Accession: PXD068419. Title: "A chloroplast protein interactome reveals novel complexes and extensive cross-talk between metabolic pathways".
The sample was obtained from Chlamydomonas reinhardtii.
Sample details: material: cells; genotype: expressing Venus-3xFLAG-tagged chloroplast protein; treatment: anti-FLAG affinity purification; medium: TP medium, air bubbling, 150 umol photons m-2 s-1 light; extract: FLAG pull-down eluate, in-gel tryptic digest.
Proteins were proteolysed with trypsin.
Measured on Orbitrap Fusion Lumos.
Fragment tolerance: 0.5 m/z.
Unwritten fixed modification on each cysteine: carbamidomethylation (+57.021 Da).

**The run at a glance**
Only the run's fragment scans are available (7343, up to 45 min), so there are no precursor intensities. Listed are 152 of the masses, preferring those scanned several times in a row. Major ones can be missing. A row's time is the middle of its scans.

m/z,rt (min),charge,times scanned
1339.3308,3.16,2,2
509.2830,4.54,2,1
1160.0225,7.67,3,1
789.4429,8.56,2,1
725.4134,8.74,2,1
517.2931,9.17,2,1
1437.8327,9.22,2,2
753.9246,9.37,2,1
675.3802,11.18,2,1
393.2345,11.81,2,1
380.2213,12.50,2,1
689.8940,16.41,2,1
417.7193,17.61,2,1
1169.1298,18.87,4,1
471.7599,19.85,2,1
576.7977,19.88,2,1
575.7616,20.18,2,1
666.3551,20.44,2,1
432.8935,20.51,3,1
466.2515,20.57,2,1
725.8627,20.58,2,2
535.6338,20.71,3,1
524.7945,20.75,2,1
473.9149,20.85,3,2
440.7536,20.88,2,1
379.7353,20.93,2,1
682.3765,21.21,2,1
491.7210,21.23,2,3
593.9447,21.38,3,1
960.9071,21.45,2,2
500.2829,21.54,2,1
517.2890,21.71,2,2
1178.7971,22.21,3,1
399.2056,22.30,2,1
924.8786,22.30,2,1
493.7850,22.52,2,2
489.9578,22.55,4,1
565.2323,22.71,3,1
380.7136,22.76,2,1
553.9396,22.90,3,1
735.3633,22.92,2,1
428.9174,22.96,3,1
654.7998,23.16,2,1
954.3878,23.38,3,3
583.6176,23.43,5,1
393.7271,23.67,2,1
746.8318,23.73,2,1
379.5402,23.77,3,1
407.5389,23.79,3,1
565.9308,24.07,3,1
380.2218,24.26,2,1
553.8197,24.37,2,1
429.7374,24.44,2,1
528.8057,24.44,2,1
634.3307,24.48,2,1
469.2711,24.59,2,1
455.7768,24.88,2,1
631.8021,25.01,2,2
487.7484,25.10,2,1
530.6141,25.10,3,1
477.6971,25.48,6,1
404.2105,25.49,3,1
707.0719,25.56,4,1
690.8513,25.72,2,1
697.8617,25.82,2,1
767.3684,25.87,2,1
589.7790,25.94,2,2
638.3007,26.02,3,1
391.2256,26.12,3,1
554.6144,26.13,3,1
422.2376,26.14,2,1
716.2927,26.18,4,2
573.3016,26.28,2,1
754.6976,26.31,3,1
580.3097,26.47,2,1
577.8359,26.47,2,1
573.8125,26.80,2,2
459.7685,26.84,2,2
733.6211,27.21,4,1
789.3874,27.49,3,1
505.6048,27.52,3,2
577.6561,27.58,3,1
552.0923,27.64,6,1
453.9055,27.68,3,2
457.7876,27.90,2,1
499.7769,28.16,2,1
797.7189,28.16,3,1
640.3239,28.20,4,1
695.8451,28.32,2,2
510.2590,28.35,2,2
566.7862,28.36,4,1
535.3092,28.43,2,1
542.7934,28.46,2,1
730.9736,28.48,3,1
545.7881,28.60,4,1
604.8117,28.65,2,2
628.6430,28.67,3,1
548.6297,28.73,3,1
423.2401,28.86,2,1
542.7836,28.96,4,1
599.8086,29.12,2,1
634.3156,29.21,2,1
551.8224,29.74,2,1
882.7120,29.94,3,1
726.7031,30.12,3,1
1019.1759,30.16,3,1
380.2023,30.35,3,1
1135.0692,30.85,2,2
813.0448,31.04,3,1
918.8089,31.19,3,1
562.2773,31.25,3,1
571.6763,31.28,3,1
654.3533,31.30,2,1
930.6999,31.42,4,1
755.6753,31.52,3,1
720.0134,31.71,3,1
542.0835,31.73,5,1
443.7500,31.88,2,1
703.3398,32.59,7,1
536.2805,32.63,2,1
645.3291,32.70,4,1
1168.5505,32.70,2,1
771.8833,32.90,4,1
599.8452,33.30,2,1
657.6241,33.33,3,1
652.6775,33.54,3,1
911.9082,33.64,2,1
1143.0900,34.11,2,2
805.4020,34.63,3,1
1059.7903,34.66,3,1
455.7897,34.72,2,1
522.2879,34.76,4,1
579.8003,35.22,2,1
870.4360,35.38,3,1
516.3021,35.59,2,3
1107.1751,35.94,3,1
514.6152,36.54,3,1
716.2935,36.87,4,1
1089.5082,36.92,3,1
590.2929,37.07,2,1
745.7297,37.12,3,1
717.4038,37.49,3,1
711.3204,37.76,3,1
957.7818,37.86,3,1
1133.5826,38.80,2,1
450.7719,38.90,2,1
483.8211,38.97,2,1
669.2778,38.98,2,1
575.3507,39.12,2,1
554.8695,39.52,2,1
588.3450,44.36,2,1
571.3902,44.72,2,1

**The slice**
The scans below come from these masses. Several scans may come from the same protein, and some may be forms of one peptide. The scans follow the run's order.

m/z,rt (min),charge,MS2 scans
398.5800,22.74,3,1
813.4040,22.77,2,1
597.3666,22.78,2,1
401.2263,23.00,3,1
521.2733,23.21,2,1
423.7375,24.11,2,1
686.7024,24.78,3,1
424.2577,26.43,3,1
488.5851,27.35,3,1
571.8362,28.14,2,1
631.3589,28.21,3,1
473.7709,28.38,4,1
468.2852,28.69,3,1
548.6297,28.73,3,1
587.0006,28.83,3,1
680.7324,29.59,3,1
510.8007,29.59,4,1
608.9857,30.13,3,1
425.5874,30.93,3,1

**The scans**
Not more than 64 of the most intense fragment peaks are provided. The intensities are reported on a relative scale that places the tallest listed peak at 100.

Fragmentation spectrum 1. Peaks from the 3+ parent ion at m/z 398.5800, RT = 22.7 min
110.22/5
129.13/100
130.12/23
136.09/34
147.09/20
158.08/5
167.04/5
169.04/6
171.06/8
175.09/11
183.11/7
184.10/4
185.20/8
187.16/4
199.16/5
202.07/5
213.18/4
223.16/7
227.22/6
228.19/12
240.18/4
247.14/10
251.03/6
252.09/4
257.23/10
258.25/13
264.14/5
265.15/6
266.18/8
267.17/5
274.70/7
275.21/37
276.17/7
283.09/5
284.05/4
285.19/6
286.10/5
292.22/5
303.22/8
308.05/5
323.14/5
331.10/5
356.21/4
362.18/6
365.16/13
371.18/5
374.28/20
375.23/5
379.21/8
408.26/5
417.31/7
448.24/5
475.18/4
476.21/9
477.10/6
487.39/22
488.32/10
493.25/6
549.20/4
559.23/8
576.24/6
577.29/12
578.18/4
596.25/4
Peak annotations:
147.09	y1 +K
275.21	y2 +K
374.28	y3 +V
487.39	y4 +I
379.21	b3 +KYS
493.25	b4 +N
247.14	b4^2
129.13	y1-18
257.23	y2-18
258.25	y2-17
362.18	b3-17
475.18	b4-18
476.21	b4-17
577.29	b5-17
264.14	a2
136.09	immonium Y
375.23	y3 13C
578.18	b5-17 13C
Suggested sequence: KYSNTLIVKK - 99%
From: Large ribosomal subunit protein uL2c (rpl2, Q8HTL2)

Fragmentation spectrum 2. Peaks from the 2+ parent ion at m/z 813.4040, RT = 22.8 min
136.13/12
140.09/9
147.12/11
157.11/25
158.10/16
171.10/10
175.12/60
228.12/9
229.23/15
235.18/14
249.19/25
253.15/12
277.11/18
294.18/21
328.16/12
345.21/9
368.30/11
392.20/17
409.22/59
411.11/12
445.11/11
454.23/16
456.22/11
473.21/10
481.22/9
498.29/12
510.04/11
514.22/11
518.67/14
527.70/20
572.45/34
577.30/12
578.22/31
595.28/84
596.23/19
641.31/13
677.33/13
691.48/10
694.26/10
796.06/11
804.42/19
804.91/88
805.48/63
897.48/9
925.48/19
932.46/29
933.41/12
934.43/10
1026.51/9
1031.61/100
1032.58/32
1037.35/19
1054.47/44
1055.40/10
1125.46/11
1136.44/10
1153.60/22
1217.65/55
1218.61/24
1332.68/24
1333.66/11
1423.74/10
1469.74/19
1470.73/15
Peak annotations:
175.12	y1 +R
345.21	y3 +VA
473.21	y4 +Q
572.45	y5 +V
932.46	y9
1031.61	y10 +V
1217.65	y12 +AD
1332.68	y13 +D
1469.74	y14 +H
294.18	b2 +RH
409.22	b3 +D
595.28	b5 +AD
694.26	b6 +V
925.48	b9 +GSS
1054.47	b10 +E
1153.60	b11 +V
641.31	b12^2 +Q
157.11	y1-18
228.12	y2-18
229.23	y2-17
328.16	y3-17
456.22	y4-17
277.11	b2-17
392.20	b3-17
577.30	b5-18
578.22	b5-17
677.33	b6-17
1136.44	b11-17
897.48	a9
1026.51	a10
1423.74	a14
804.42	precursor-18^2
596.23	b5 13C
933.41	y9 13C
1032.58	y10 13C
1055.40	b10 13C
1218.61	y12 13C
1333.66	y13 13C
1470.73	y14 13C
Suggested sequence: RHDADVGSSEVQVAR - 99%
From: 30S ribosomal protein S15 (CHLRE_06g264300v5, A8HWZ8)

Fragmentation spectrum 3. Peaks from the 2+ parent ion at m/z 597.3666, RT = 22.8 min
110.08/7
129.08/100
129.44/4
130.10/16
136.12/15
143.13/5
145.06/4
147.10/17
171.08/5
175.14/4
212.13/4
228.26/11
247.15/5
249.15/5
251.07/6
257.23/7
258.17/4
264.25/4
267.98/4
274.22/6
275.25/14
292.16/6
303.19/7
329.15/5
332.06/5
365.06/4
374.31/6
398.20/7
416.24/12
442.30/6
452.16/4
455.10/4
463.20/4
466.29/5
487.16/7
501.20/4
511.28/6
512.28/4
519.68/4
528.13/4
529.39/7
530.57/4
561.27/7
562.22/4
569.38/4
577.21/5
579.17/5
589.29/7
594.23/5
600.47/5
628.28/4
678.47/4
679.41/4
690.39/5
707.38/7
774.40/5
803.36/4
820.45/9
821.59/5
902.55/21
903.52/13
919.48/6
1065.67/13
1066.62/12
Same neutral mass as scan 1, at another charge and at about the same time. Shared peaks include that scan's y1, y2 and y3.
Peak annotations:
147.10	y1 +K
275.25	y2 +K
374.31	y3 +V
600.47	y5 +LI
902.55	y8 +SNT
1065.67	y9 +Y
292.16	b2 +KY
594.23	b5 +SNT
707.38	b6 +L
820.45	b7 +I
919.48	b8 +V
129.08	y1-18
257.23	y2-18
274.22	b2-18
577.21	b5-17
690.39	b6-17
803.36	b7-17
264.25	a2
679.41	a6
136.12	immonium Y
821.59	b7 13C
903.52	y8 13C
Suggested sequence: KYSNTLIVKK - 99%
From: Large ribosomal subunit protein uL2c (rpl2, Q8HTL2)

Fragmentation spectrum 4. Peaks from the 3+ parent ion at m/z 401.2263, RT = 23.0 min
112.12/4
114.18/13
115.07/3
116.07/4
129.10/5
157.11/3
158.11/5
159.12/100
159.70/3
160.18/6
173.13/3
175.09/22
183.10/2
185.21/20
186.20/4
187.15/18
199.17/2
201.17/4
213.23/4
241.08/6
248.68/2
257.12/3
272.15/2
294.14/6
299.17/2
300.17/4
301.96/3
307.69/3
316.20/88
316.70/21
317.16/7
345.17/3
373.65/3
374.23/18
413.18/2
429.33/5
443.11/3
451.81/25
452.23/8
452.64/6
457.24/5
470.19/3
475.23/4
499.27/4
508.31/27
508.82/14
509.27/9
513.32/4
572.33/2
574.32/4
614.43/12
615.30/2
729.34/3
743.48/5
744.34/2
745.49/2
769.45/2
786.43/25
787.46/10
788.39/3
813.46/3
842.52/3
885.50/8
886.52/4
Peak annotations:
175.09	y1 +R
374.23	y4 +GAA
316.20	y6^2 +TR
373.65	y7^2 +D
451.81	y9^2 +VG
508.31	y10^2 +I
187.15	b2 +SV
885.50	b9
157.11	y1-18
158.11	y1-17
299.17	y3-18
513.32	y5-17
786.43	y8-17
159.12	a2
272.15	a3
787.46	y8-17 13C
886.52	b9 13C
Suggested sequence: SVIVGDTRGAAR - 99%
From: 30S ribosomal protein S15 (CHLRE_06g264300v5, A8HWZ8)

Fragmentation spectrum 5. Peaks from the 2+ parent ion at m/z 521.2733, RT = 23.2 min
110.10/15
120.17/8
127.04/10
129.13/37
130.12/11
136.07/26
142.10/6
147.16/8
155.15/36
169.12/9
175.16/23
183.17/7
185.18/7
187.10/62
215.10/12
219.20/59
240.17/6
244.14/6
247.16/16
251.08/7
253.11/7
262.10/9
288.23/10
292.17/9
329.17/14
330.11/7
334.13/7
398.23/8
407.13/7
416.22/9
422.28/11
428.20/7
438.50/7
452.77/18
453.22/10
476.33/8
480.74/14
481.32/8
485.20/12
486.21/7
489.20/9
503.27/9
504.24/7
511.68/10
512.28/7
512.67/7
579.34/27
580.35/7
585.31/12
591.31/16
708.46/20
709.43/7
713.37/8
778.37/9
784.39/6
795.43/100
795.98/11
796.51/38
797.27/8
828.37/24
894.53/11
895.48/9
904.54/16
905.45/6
Peak annotations:
175.16	y1 +R
288.23	y2 +I
416.22	y3 +K
579.34	y4 +Y
708.46	y5 +E
795.43	y6 +S
894.53	y7 +V
247.16	b2 +M[+15.9949]V
334.13	b3 +S
120.17	a1
219.20	a2
512.28	precursor-18^2
136.07	immonium Y
580.35	y4 13C
709.43	y5 13C
Suggested sequence: M[+15.9949]VSEYKIR - 99%
From: 30S ribosomal protein S15 (CHLRE_06g264300v5, A8HWZ8)

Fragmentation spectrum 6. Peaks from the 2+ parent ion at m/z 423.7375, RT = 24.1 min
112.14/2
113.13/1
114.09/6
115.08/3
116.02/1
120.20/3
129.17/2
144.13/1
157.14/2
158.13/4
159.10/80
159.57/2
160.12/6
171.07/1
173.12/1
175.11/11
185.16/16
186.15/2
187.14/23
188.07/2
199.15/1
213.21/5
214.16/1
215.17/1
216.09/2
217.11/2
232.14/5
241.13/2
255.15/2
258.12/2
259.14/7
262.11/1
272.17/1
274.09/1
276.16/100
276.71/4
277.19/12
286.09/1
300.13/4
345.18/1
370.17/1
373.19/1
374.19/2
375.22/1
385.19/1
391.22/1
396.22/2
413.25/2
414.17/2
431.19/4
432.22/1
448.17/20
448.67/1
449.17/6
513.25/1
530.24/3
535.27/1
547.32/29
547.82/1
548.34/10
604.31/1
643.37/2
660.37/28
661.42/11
Peak annotations:
175.11	y1 +R
276.16	y2 +T
448.17	y4 +GD
547.32	y5 +V
660.37	y6 +I
187.14	b2 +SV
300.13	b3 +I
157.14	y1-18
158.13	y1-17
259.14	y2-17
374.19	y3-17
431.19	y4-17
530.24	y5-17
159.10	a2
432.22	y4-17 13C
661.42	y6 13C
Suggested sequence: SVIVGDTR - 99%
From: 30S ribosomal protein S15 (CHLRE_06g264300v5, A8HWZ8)

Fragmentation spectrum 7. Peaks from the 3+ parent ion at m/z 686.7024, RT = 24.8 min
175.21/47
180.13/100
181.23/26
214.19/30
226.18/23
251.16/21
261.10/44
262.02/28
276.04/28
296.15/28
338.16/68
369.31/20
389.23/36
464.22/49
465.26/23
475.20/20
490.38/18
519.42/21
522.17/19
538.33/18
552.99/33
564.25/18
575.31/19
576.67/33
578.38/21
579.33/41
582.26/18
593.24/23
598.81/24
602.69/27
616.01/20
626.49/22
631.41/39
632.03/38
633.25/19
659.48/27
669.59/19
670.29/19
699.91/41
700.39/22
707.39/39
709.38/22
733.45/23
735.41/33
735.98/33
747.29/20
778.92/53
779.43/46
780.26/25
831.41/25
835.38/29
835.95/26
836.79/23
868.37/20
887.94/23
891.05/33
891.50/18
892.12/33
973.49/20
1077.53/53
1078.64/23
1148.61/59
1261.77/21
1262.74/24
Peak annotations:
175.21	y1 +R
464.22	y4 +FAA
579.33	y5 +D
707.39	y6 +K
1077.53	y9 +QNK
1148.61	y10 +A
1261.77	y11 +L
631.41	y11^2
699.91	y12^2 +H
735.41	y13^2 +A
778.92	y14^2 +S
835.95	y15^2 +I
973.49	y17^2 +M[+15.9949]Q
261.10	b2 +IM[+15.9949]
389.23	b3 +Q
1078.64	y9 13C
Suggested sequence: IM[+15.9949]QISAHLAQNKKDFAAR - 99%
From: 30S ribosomal protein S15 (CHLRE_06g264300v5, A8HWZ8)

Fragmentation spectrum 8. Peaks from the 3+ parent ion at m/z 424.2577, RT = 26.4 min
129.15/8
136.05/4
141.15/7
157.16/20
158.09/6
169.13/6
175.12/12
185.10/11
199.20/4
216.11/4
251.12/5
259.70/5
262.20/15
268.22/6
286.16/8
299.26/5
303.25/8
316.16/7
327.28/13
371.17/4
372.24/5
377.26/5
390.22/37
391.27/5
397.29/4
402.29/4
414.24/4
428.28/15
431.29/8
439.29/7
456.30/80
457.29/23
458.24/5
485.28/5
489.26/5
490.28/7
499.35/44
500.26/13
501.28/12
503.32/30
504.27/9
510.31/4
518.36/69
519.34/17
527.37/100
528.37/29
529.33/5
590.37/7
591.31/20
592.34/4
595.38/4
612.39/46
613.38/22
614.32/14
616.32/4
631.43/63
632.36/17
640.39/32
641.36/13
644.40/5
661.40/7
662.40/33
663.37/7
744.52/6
Peak annotations:
303.25	y2 +RK
431.29	y3 +Q
518.36	y4 +S
631.43	y5 +L
744.52	y6 +I
327.28	b3 +RGL
456.30	b4 +E
527.37	b5 +A
640.39	b6 +I
377.26	b7^2 +L
286.16	y2-17
414.24	y3-17
439.29	b4-17
299.26	a3
428.28	a4
457.29	b4 13C
519.34	y4 13C
528.37	b5 13C
632.36	y5 13C
641.36	b6 13C
Suggested sequence: RGLEAILSQRK - 99%
From: 30S ribosomal protein S15 (CHLRE_06g264300v5, A8HWZ8)

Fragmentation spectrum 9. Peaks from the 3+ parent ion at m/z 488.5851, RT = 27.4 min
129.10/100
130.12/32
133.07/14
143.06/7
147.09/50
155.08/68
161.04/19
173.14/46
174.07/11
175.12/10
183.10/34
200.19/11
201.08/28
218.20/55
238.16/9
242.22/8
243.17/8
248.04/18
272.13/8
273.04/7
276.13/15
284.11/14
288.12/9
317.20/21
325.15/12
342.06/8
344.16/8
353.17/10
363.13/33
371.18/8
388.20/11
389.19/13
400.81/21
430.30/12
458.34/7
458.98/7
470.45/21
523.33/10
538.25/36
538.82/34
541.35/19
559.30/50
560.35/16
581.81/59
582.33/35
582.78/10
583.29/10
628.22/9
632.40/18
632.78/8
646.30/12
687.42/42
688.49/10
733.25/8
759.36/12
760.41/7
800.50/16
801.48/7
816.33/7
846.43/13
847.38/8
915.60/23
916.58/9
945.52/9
Peak annotations:
147.09	y1 +K
218.20	y2 +A
317.20	y3 +V
430.30	y4 +L
559.30	y5 +E
687.42	y6 +K
344.16	y6^2
800.50	y7 +L
400.81	y7^2
915.60	y8 +D
458.34	y8^2
538.25	y9^2 +C
581.81	y10^2 +S
388.20	y10^3
632.40	y11^2 +T
201.08	b2 +EA
389.19	b4 +TS
129.10	y1-18
541.35	y5-18
183.10	b2-18
284.11	b3-18
371.18	b4-18
173.14	a2
560.35	y5 13C
688.49	y6 13C
801.48	y7 13C
916.58	y8 13C
Suggested sequence: EATSCDLKELVAK - 99%
From: Small ribosomal subunit protein eS1 (CHLREDRAFT_168484, A8HS48)

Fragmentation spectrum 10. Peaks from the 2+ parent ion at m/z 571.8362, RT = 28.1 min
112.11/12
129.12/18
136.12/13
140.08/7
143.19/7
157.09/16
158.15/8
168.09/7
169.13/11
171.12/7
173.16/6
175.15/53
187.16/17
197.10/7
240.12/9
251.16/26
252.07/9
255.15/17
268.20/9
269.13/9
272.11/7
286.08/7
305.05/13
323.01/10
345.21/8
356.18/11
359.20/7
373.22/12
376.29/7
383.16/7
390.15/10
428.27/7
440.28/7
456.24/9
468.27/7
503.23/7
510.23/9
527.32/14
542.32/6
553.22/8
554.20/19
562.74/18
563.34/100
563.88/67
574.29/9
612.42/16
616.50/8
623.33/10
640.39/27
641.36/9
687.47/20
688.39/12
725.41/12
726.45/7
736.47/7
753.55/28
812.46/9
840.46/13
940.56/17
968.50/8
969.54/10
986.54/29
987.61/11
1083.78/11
Compared with scan 8, the neutral mass is about 128.09 Da lighter. The peaks in common include scan 8's b4, b5 and b6. Moved by the same mass: that scan's y2 to 175.15 (y1 here), y4 to 390.15 (y3 here), y5 to 503.23 (y4 here), y6 to 616.50 (y5 here).
Peak annotations:
175.15	y1 +R
390.15	y3 +SQ
503.23	y4 +L
616.50	y5 +I
687.47	y6 +A
986.54	y9 +GLE
456.24	b4
527.32	b5 +A
640.39	b6 +I
753.55	b7 +L
840.46	b8 +S
157.09	y1-18
286.08	y2-17
373.22	y3-17
969.54	y9-17
197.10	b2-17
510.23	b5-17
623.33	b6-17
736.47	b7-17
129.12	a1
428.27	a4
612.42	a6
940.56	a9
562.74	precursor-18^2
641.36	b6 13C
688.39	y6 13C
987.61	y9 13C
Suggested sequence: RGLEAILSQR - 99%
From: 30S ribosomal protein S15 (CHLRE_06g264300v5, A8HWZ8)

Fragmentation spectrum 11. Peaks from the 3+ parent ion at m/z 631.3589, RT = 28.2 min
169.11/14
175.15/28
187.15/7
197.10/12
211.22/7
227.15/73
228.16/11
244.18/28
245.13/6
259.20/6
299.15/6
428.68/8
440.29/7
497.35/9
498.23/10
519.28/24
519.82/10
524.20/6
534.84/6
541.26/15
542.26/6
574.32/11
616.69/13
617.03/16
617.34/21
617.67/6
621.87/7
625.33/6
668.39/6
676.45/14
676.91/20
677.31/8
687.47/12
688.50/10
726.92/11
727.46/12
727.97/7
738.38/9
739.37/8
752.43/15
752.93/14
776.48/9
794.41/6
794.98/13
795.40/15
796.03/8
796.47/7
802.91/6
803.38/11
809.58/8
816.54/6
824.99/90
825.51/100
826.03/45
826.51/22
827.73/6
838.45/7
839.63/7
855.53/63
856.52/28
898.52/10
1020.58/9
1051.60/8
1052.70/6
Peak annotations:
175.15	y1 +R
574.32	y5
687.47	y6 +L
855.53	y8 +PA
428.68	y8^2
534.84	y10^2 +GR
676.45	y12^2 +PW
726.92	y13^2 +T
776.48	y14^2 +V
824.99	y15^2 +P
244.18	b2 +SR
440.29	b4 +PV
541.26	b5 +T
519.28	b9^2
752.43	b14^2
497.35	y9-18^2
1051.60	y10-17
227.15	b2-17
1020.58	b9-17
542.26	b5 13C
856.52	y8 13C
1052.70	y10-17 13C
Suggested sequence: SRPVTPWGRPALGQLTR - 99%
From: Large ribosomal subunit protein uL2c (rpl2, Q8HTL2)

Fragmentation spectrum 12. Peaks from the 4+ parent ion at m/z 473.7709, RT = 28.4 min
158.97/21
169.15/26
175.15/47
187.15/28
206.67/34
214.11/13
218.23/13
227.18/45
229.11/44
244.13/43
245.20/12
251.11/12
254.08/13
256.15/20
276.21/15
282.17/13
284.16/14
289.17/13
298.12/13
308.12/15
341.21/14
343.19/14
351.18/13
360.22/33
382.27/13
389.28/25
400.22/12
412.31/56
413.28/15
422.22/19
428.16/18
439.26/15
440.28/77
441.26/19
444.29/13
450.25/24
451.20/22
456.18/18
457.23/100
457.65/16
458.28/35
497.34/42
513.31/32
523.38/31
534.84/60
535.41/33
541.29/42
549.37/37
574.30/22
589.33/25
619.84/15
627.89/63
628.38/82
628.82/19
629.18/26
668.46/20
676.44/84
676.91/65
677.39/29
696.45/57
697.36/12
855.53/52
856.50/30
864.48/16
Same neutral mass as scan 11, at another charge and at about the same time. The peaks in common include scan 11's b2, b4, b5, y1, y5, y8, y10^2 and y12^2.
Peak annotations:
175.15	y1 +R
276.21	y2 +T
389.28	y3 +L
574.30	y5 +GQ
855.53	y8 +PAL
534.84	y10^2 +GR
627.89	y11^2 +W
676.44	y12^2 +P
244.13	b2 +SR
341.21	b3 +P
440.28	b4 +V
541.29	b5 +T
422.22	b4-18
158.97	immonium W
856.50	y8 13C
Suggested sequence: SRPVTPWGRPALGQLTR - 99%
From: Large ribosomal subunit protein uL2c (rpl2, Q8HTL2)

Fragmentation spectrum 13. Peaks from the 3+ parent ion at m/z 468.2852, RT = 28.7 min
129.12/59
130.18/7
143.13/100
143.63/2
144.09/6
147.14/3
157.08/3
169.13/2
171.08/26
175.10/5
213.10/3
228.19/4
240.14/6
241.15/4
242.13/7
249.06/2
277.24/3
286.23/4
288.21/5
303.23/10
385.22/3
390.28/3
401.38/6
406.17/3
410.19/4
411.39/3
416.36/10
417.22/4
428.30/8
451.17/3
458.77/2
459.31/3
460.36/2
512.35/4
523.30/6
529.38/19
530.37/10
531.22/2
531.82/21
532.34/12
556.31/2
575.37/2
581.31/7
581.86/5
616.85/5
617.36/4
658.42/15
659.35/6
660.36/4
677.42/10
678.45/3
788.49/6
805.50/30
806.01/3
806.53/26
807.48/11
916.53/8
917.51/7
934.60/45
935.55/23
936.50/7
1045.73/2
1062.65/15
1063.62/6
Peak annotations:
147.14	y1 +K
303.23	y2 +R
416.36	y3 +I
529.38	y4 +L
658.42	y5 +E
805.50	y6 +F
934.60	y7 +E
1062.65	y8 +K
531.82	y8^2
616.85	y10^2 +AV
171.08	b2 +GL
242.13	b3 +A
129.12	y1-18
286.23	y2-17
512.35	y4-17
788.49	y6-17
916.53	y7-18
143.13	a2
659.35	y5 13C
935.55	y7 13C
1063.62	y8 13C
Suggested sequence: GLAVKEFELIRK - 99%
From: Uncharacterized protein (CHLRE_01g027000v5, A8HQ81)

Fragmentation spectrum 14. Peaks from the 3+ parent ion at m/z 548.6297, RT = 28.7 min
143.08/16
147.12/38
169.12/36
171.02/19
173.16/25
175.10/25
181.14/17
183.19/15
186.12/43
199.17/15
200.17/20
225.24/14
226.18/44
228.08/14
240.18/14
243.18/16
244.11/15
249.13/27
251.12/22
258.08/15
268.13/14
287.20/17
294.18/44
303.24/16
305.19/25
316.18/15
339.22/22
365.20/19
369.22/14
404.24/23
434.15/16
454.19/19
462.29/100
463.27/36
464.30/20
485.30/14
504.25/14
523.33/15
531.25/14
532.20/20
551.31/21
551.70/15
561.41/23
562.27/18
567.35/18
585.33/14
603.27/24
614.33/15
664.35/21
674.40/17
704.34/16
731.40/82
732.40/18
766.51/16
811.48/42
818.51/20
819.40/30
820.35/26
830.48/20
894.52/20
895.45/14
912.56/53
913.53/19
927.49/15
Peak annotations:
147.12	y1 +K
294.18	y2 +F
365.20	y3 +A
462.29	y4 +P
561.41	y5 +V
818.51	y7 +EK
523.33	y9^2 +NL
243.18	b2 +NQ
226.18	b2-17
463.27	y4 13C
Suggested sequence: NQENINLEKVPAFK - 99%
From: 30S ribosomal protein S15 (CHLRE_06g264300v5, A8HWZ8)

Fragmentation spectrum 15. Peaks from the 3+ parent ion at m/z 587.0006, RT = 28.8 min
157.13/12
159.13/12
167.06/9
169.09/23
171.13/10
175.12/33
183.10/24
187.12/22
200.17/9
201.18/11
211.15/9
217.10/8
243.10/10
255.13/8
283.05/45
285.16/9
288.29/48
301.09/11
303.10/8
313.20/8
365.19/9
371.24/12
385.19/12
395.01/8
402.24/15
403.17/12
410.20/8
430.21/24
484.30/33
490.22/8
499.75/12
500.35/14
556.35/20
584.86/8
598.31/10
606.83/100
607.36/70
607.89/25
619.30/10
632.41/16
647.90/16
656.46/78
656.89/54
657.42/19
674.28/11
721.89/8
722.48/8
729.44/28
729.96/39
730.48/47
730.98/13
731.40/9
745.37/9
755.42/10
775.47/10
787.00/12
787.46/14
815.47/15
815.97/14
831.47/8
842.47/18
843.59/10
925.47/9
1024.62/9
Peak annotations:
175.12	y1 +R
288.29	y2 +I
632.41	y5 +SKE
729.44	y6 +P
842.47	y7 +L
499.75	y8^2 +R
556.35	y9^2 +I
606.83	y10^2 +T
656.46	y11^2 +V
729.96	y12^2 +F
787.46	y13^2 +N
815.47	y14^2 +G
187.12	b2 +EG
301.09	b3 +N
157.13	y1-18
169.09	b2-18
283.05	b3-18
430.21	b4-18
159.13	a2
843.59	y7 13C
Suggested sequence: EGNFVTIRLPSKEIR - 99%
From: Large ribosomal subunit protein uL2c (rpl2, Q8HTL2)

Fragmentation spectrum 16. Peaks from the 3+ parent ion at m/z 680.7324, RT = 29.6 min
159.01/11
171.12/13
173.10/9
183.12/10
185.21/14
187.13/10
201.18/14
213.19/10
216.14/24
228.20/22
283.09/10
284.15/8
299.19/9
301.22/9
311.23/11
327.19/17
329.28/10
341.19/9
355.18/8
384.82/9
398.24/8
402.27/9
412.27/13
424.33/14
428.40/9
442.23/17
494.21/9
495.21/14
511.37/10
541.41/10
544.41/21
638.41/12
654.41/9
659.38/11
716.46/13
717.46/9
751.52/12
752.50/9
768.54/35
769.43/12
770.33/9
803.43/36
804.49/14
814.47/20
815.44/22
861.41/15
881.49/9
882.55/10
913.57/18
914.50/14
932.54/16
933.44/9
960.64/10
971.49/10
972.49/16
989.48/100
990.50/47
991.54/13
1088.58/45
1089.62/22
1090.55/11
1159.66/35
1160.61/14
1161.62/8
Peak annotations:
544.41	y4
659.38	y5 +D
716.46	y6 +G
803.43	y7 +S
402.27	y7^2
932.54	y8 +E
989.48	y9 +G
495.21	y9^2
1088.58	y10 +V
1159.66	y11 +A
201.18	b2 +IS
329.28	b3 +K
541.41	b5 +LV
768.54	b7 +LN
384.82	b7^2
972.49	y9-17
183.12	b2-18
311.23	b3-18
424.33	b4-18
751.52	b7-17
173.10	a2
301.22	a3
769.43	b7 13C
804.49	y7 13C
933.44	y8 13C
990.50	y9 13C
1089.62	y10 13C
1160.61	y11 13C
Suggested sequence: ISKLVLNIAVGESGDRLQK - 99%
From: Uncharacterized protein (CHLRE_01g027000v5, A8HQ81)

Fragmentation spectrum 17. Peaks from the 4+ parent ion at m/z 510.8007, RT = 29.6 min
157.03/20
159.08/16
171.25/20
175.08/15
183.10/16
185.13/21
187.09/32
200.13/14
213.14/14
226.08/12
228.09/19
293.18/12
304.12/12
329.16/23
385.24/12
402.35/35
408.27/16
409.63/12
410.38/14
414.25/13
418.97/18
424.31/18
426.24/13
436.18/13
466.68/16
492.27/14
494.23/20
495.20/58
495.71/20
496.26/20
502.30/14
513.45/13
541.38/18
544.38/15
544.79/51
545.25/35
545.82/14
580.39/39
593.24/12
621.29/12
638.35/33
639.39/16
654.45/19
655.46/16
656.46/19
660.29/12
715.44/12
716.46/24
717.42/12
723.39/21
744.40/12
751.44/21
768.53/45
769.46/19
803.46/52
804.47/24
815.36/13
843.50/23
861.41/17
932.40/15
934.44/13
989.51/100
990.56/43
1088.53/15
Same neutral mass as scan 16, at another charge and at about the same time. Shared peaks include that scan's y4, y6, y7, y7^2, y8, y9, y9^2 and y10.
Peak annotations:
544.38	y4
716.46	y6 +GD
803.46	y7 +S
402.35	y7^2
932.40	y8 +E
989.51	y9 +G
495.20	y9^2
1088.53	y10 +V
544.79	y10^2
580.39	y11^2 +A
329.16	b3 +ISK
541.38	b5 +LV
654.45	b6 +L
768.53	b7 +N
183.10	b2-18
424.31	b4-18
513.45	a5
717.42	y6 13C
769.46	b7 13C
804.47	y7 13C
990.56	y9 13C
Suggested sequence: ISKLVLNIAVGESGDRLQK - 99%
From: Uncharacterized protein (CHLRE_01g027000v5, A8HQ81)

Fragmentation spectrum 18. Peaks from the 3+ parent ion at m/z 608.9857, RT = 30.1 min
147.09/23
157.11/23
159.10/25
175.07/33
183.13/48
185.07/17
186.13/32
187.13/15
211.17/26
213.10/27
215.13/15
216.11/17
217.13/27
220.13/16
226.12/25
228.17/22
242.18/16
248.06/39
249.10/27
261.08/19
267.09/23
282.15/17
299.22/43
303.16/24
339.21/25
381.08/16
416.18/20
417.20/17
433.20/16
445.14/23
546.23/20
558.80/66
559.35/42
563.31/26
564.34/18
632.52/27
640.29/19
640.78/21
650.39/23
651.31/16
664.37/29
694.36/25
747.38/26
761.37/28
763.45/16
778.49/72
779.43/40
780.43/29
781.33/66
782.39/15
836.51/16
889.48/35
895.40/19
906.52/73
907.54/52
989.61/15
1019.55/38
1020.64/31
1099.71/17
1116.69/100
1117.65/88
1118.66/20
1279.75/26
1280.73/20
Peak annotations:
147.09	y1 +K
303.16	y2 +R
563.31	y4 +FI
282.15	y4^2
664.37	y5 +T
778.49	y6 +N
906.52	y7 +Q
1019.55	y8 +L
1116.69	y9 +P
558.80	y9^2
1279.75	y10 +Y
640.78	y10^2
248.06	b2 +SC
433.20	b4 +QG
546.23	b5 +I
220.13	a2
416.18	y3 or b4-17
779.43	y6 13C
907.54	y7 13C
1020.64	y8 13C
1117.65	y9 13C
1280.73	y10 13C
Suggested sequence: SCQGIYPLQNTFIRK - 99%
From: Small ribosomal subunit protein eS1 (CHLREDRAFT_168484, A8HS48)

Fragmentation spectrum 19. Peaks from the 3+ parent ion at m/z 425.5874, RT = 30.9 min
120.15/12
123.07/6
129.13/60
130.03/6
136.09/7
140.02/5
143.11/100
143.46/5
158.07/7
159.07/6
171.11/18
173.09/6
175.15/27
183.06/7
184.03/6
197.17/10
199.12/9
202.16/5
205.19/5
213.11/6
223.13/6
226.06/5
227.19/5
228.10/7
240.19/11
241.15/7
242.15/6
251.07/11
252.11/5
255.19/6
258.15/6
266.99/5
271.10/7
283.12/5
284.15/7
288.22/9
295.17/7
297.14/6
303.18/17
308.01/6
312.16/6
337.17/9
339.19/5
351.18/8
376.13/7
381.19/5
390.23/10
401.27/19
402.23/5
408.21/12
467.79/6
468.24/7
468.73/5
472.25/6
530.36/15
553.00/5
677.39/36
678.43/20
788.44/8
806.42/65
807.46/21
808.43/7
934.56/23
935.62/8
Against scan 13, the neutral mass is about 128.09 Da lighter. Shared peaks include that scan's b2. Shifted by that mass: scan 13's y2 to 175.15 (y1 here), y3 to 288.22 (y2 here), y4 to 401.27 (y3 here), y5 to 530.36 (y4 here), y6 to 677.39 (y5 here).
Peak annotations:
175.15	y1 +R
288.22	y2 +I
401.27	y3 +L
530.36	y4 +E
677.39	y5 +F
806.42	y6 +E
934.56	y7 +K
467.79	y7^2
553.00	y9^2 +AV
171.11	b2 +GL
158.07	y1-17
788.44	y6-18
143.11	a2
120.15	immonium F
402.23	y3 13C
678.43	y5 13C
807.46	y6 13C
935.62	y7 13C
Suggested sequence: GLAVKEFELIR - 99%
From: Uncharacterized protein (CHLRE_01g027000v5, A8HQ81)

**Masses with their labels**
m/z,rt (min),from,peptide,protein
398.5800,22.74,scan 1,KYSNTLIVKK,rpl2
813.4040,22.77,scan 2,RHDADVGSSEVQVAR,30S ribosomal protein S15 (A8HWZ8)
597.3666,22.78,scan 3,KYSNTLIVKK,rpl2
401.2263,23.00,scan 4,SVIVGDTRGAAR,30S ribosomal protein S15 (A8HWZ8)
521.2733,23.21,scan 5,M[+15.9949]VSEYKIR,30S ribosomal protein S15 (A8HWZ8)
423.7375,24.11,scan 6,SVIVGDTR,30S ribosomal protein S15 (A8HWZ8)
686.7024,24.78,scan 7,IM[+15.9949]QISAHLAQNKKDFAAR,30S ribosomal protein S15 (A8HWZ8)
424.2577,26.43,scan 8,RGLEAILSQRK,30S ribosomal protein S15 (A8HWZ8)
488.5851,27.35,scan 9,EATSCDLKELVAK,CHLREDRAFT_168484
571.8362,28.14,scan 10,RGLEAILSQR,30S ribosomal protein S15 (A8HWZ8)
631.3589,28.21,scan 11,SRPVTPWGRPALGQLTR,rpl2
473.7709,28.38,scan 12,SRPVTPWGRPALGQLTR,rpl2
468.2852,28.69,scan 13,GLAVKEFELIRK,Uncharacterized protein (A8HQ81)
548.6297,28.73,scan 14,NQENINLEKVPAFK,30S ribosomal protein S15 (A8HWZ8)
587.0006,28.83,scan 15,EGNFVTIRLPSKEIR,rpl2
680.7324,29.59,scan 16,ISKLVLNIAVGESGDRLQK,Uncharacterized protein (A8HQ81)
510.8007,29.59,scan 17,ISKLVLNIAVGESGDRLQK,Uncharacterized protein (A8HQ81)
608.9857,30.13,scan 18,SCQGIYPLQNTFIRK,CHLREDRAFT_168484
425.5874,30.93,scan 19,GLAVKEFELIR,Uncharacterized protein (A8HQ81)

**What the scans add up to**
- Scans 1, 3, 11, 12 and 15: 3 peptides of Large ribosomal subunit protein uL2c (rpl2, Q8HTL2). These scans cover residues 170-184, 246-262 and 266-275 of its 278 residues.
- Scans 2, 4, 5, 6, 7, 8, 10 and 14: 8 peptides of 30S ribosomal protein S15 (CHLRE_06g264300v5, A8HWZ8). These scans cover residues 38-66, 71-99 and 116-135 of its 141 residues.
- Scans 9 and 18: 2 peptides of Small ribosomal subunit protein eS1 (CHLREDRAFT_168484, A8HS48). These scans cover residues 175-187 and 200-214 of its 259 residues.
- Scans 13, 16, 17 and 19: 3 peptides of Uncharacterized protein (CHLRE_01g027000v5, A8HQ81). These scans cover residues 14-32 and 83-94 of its 178 residues.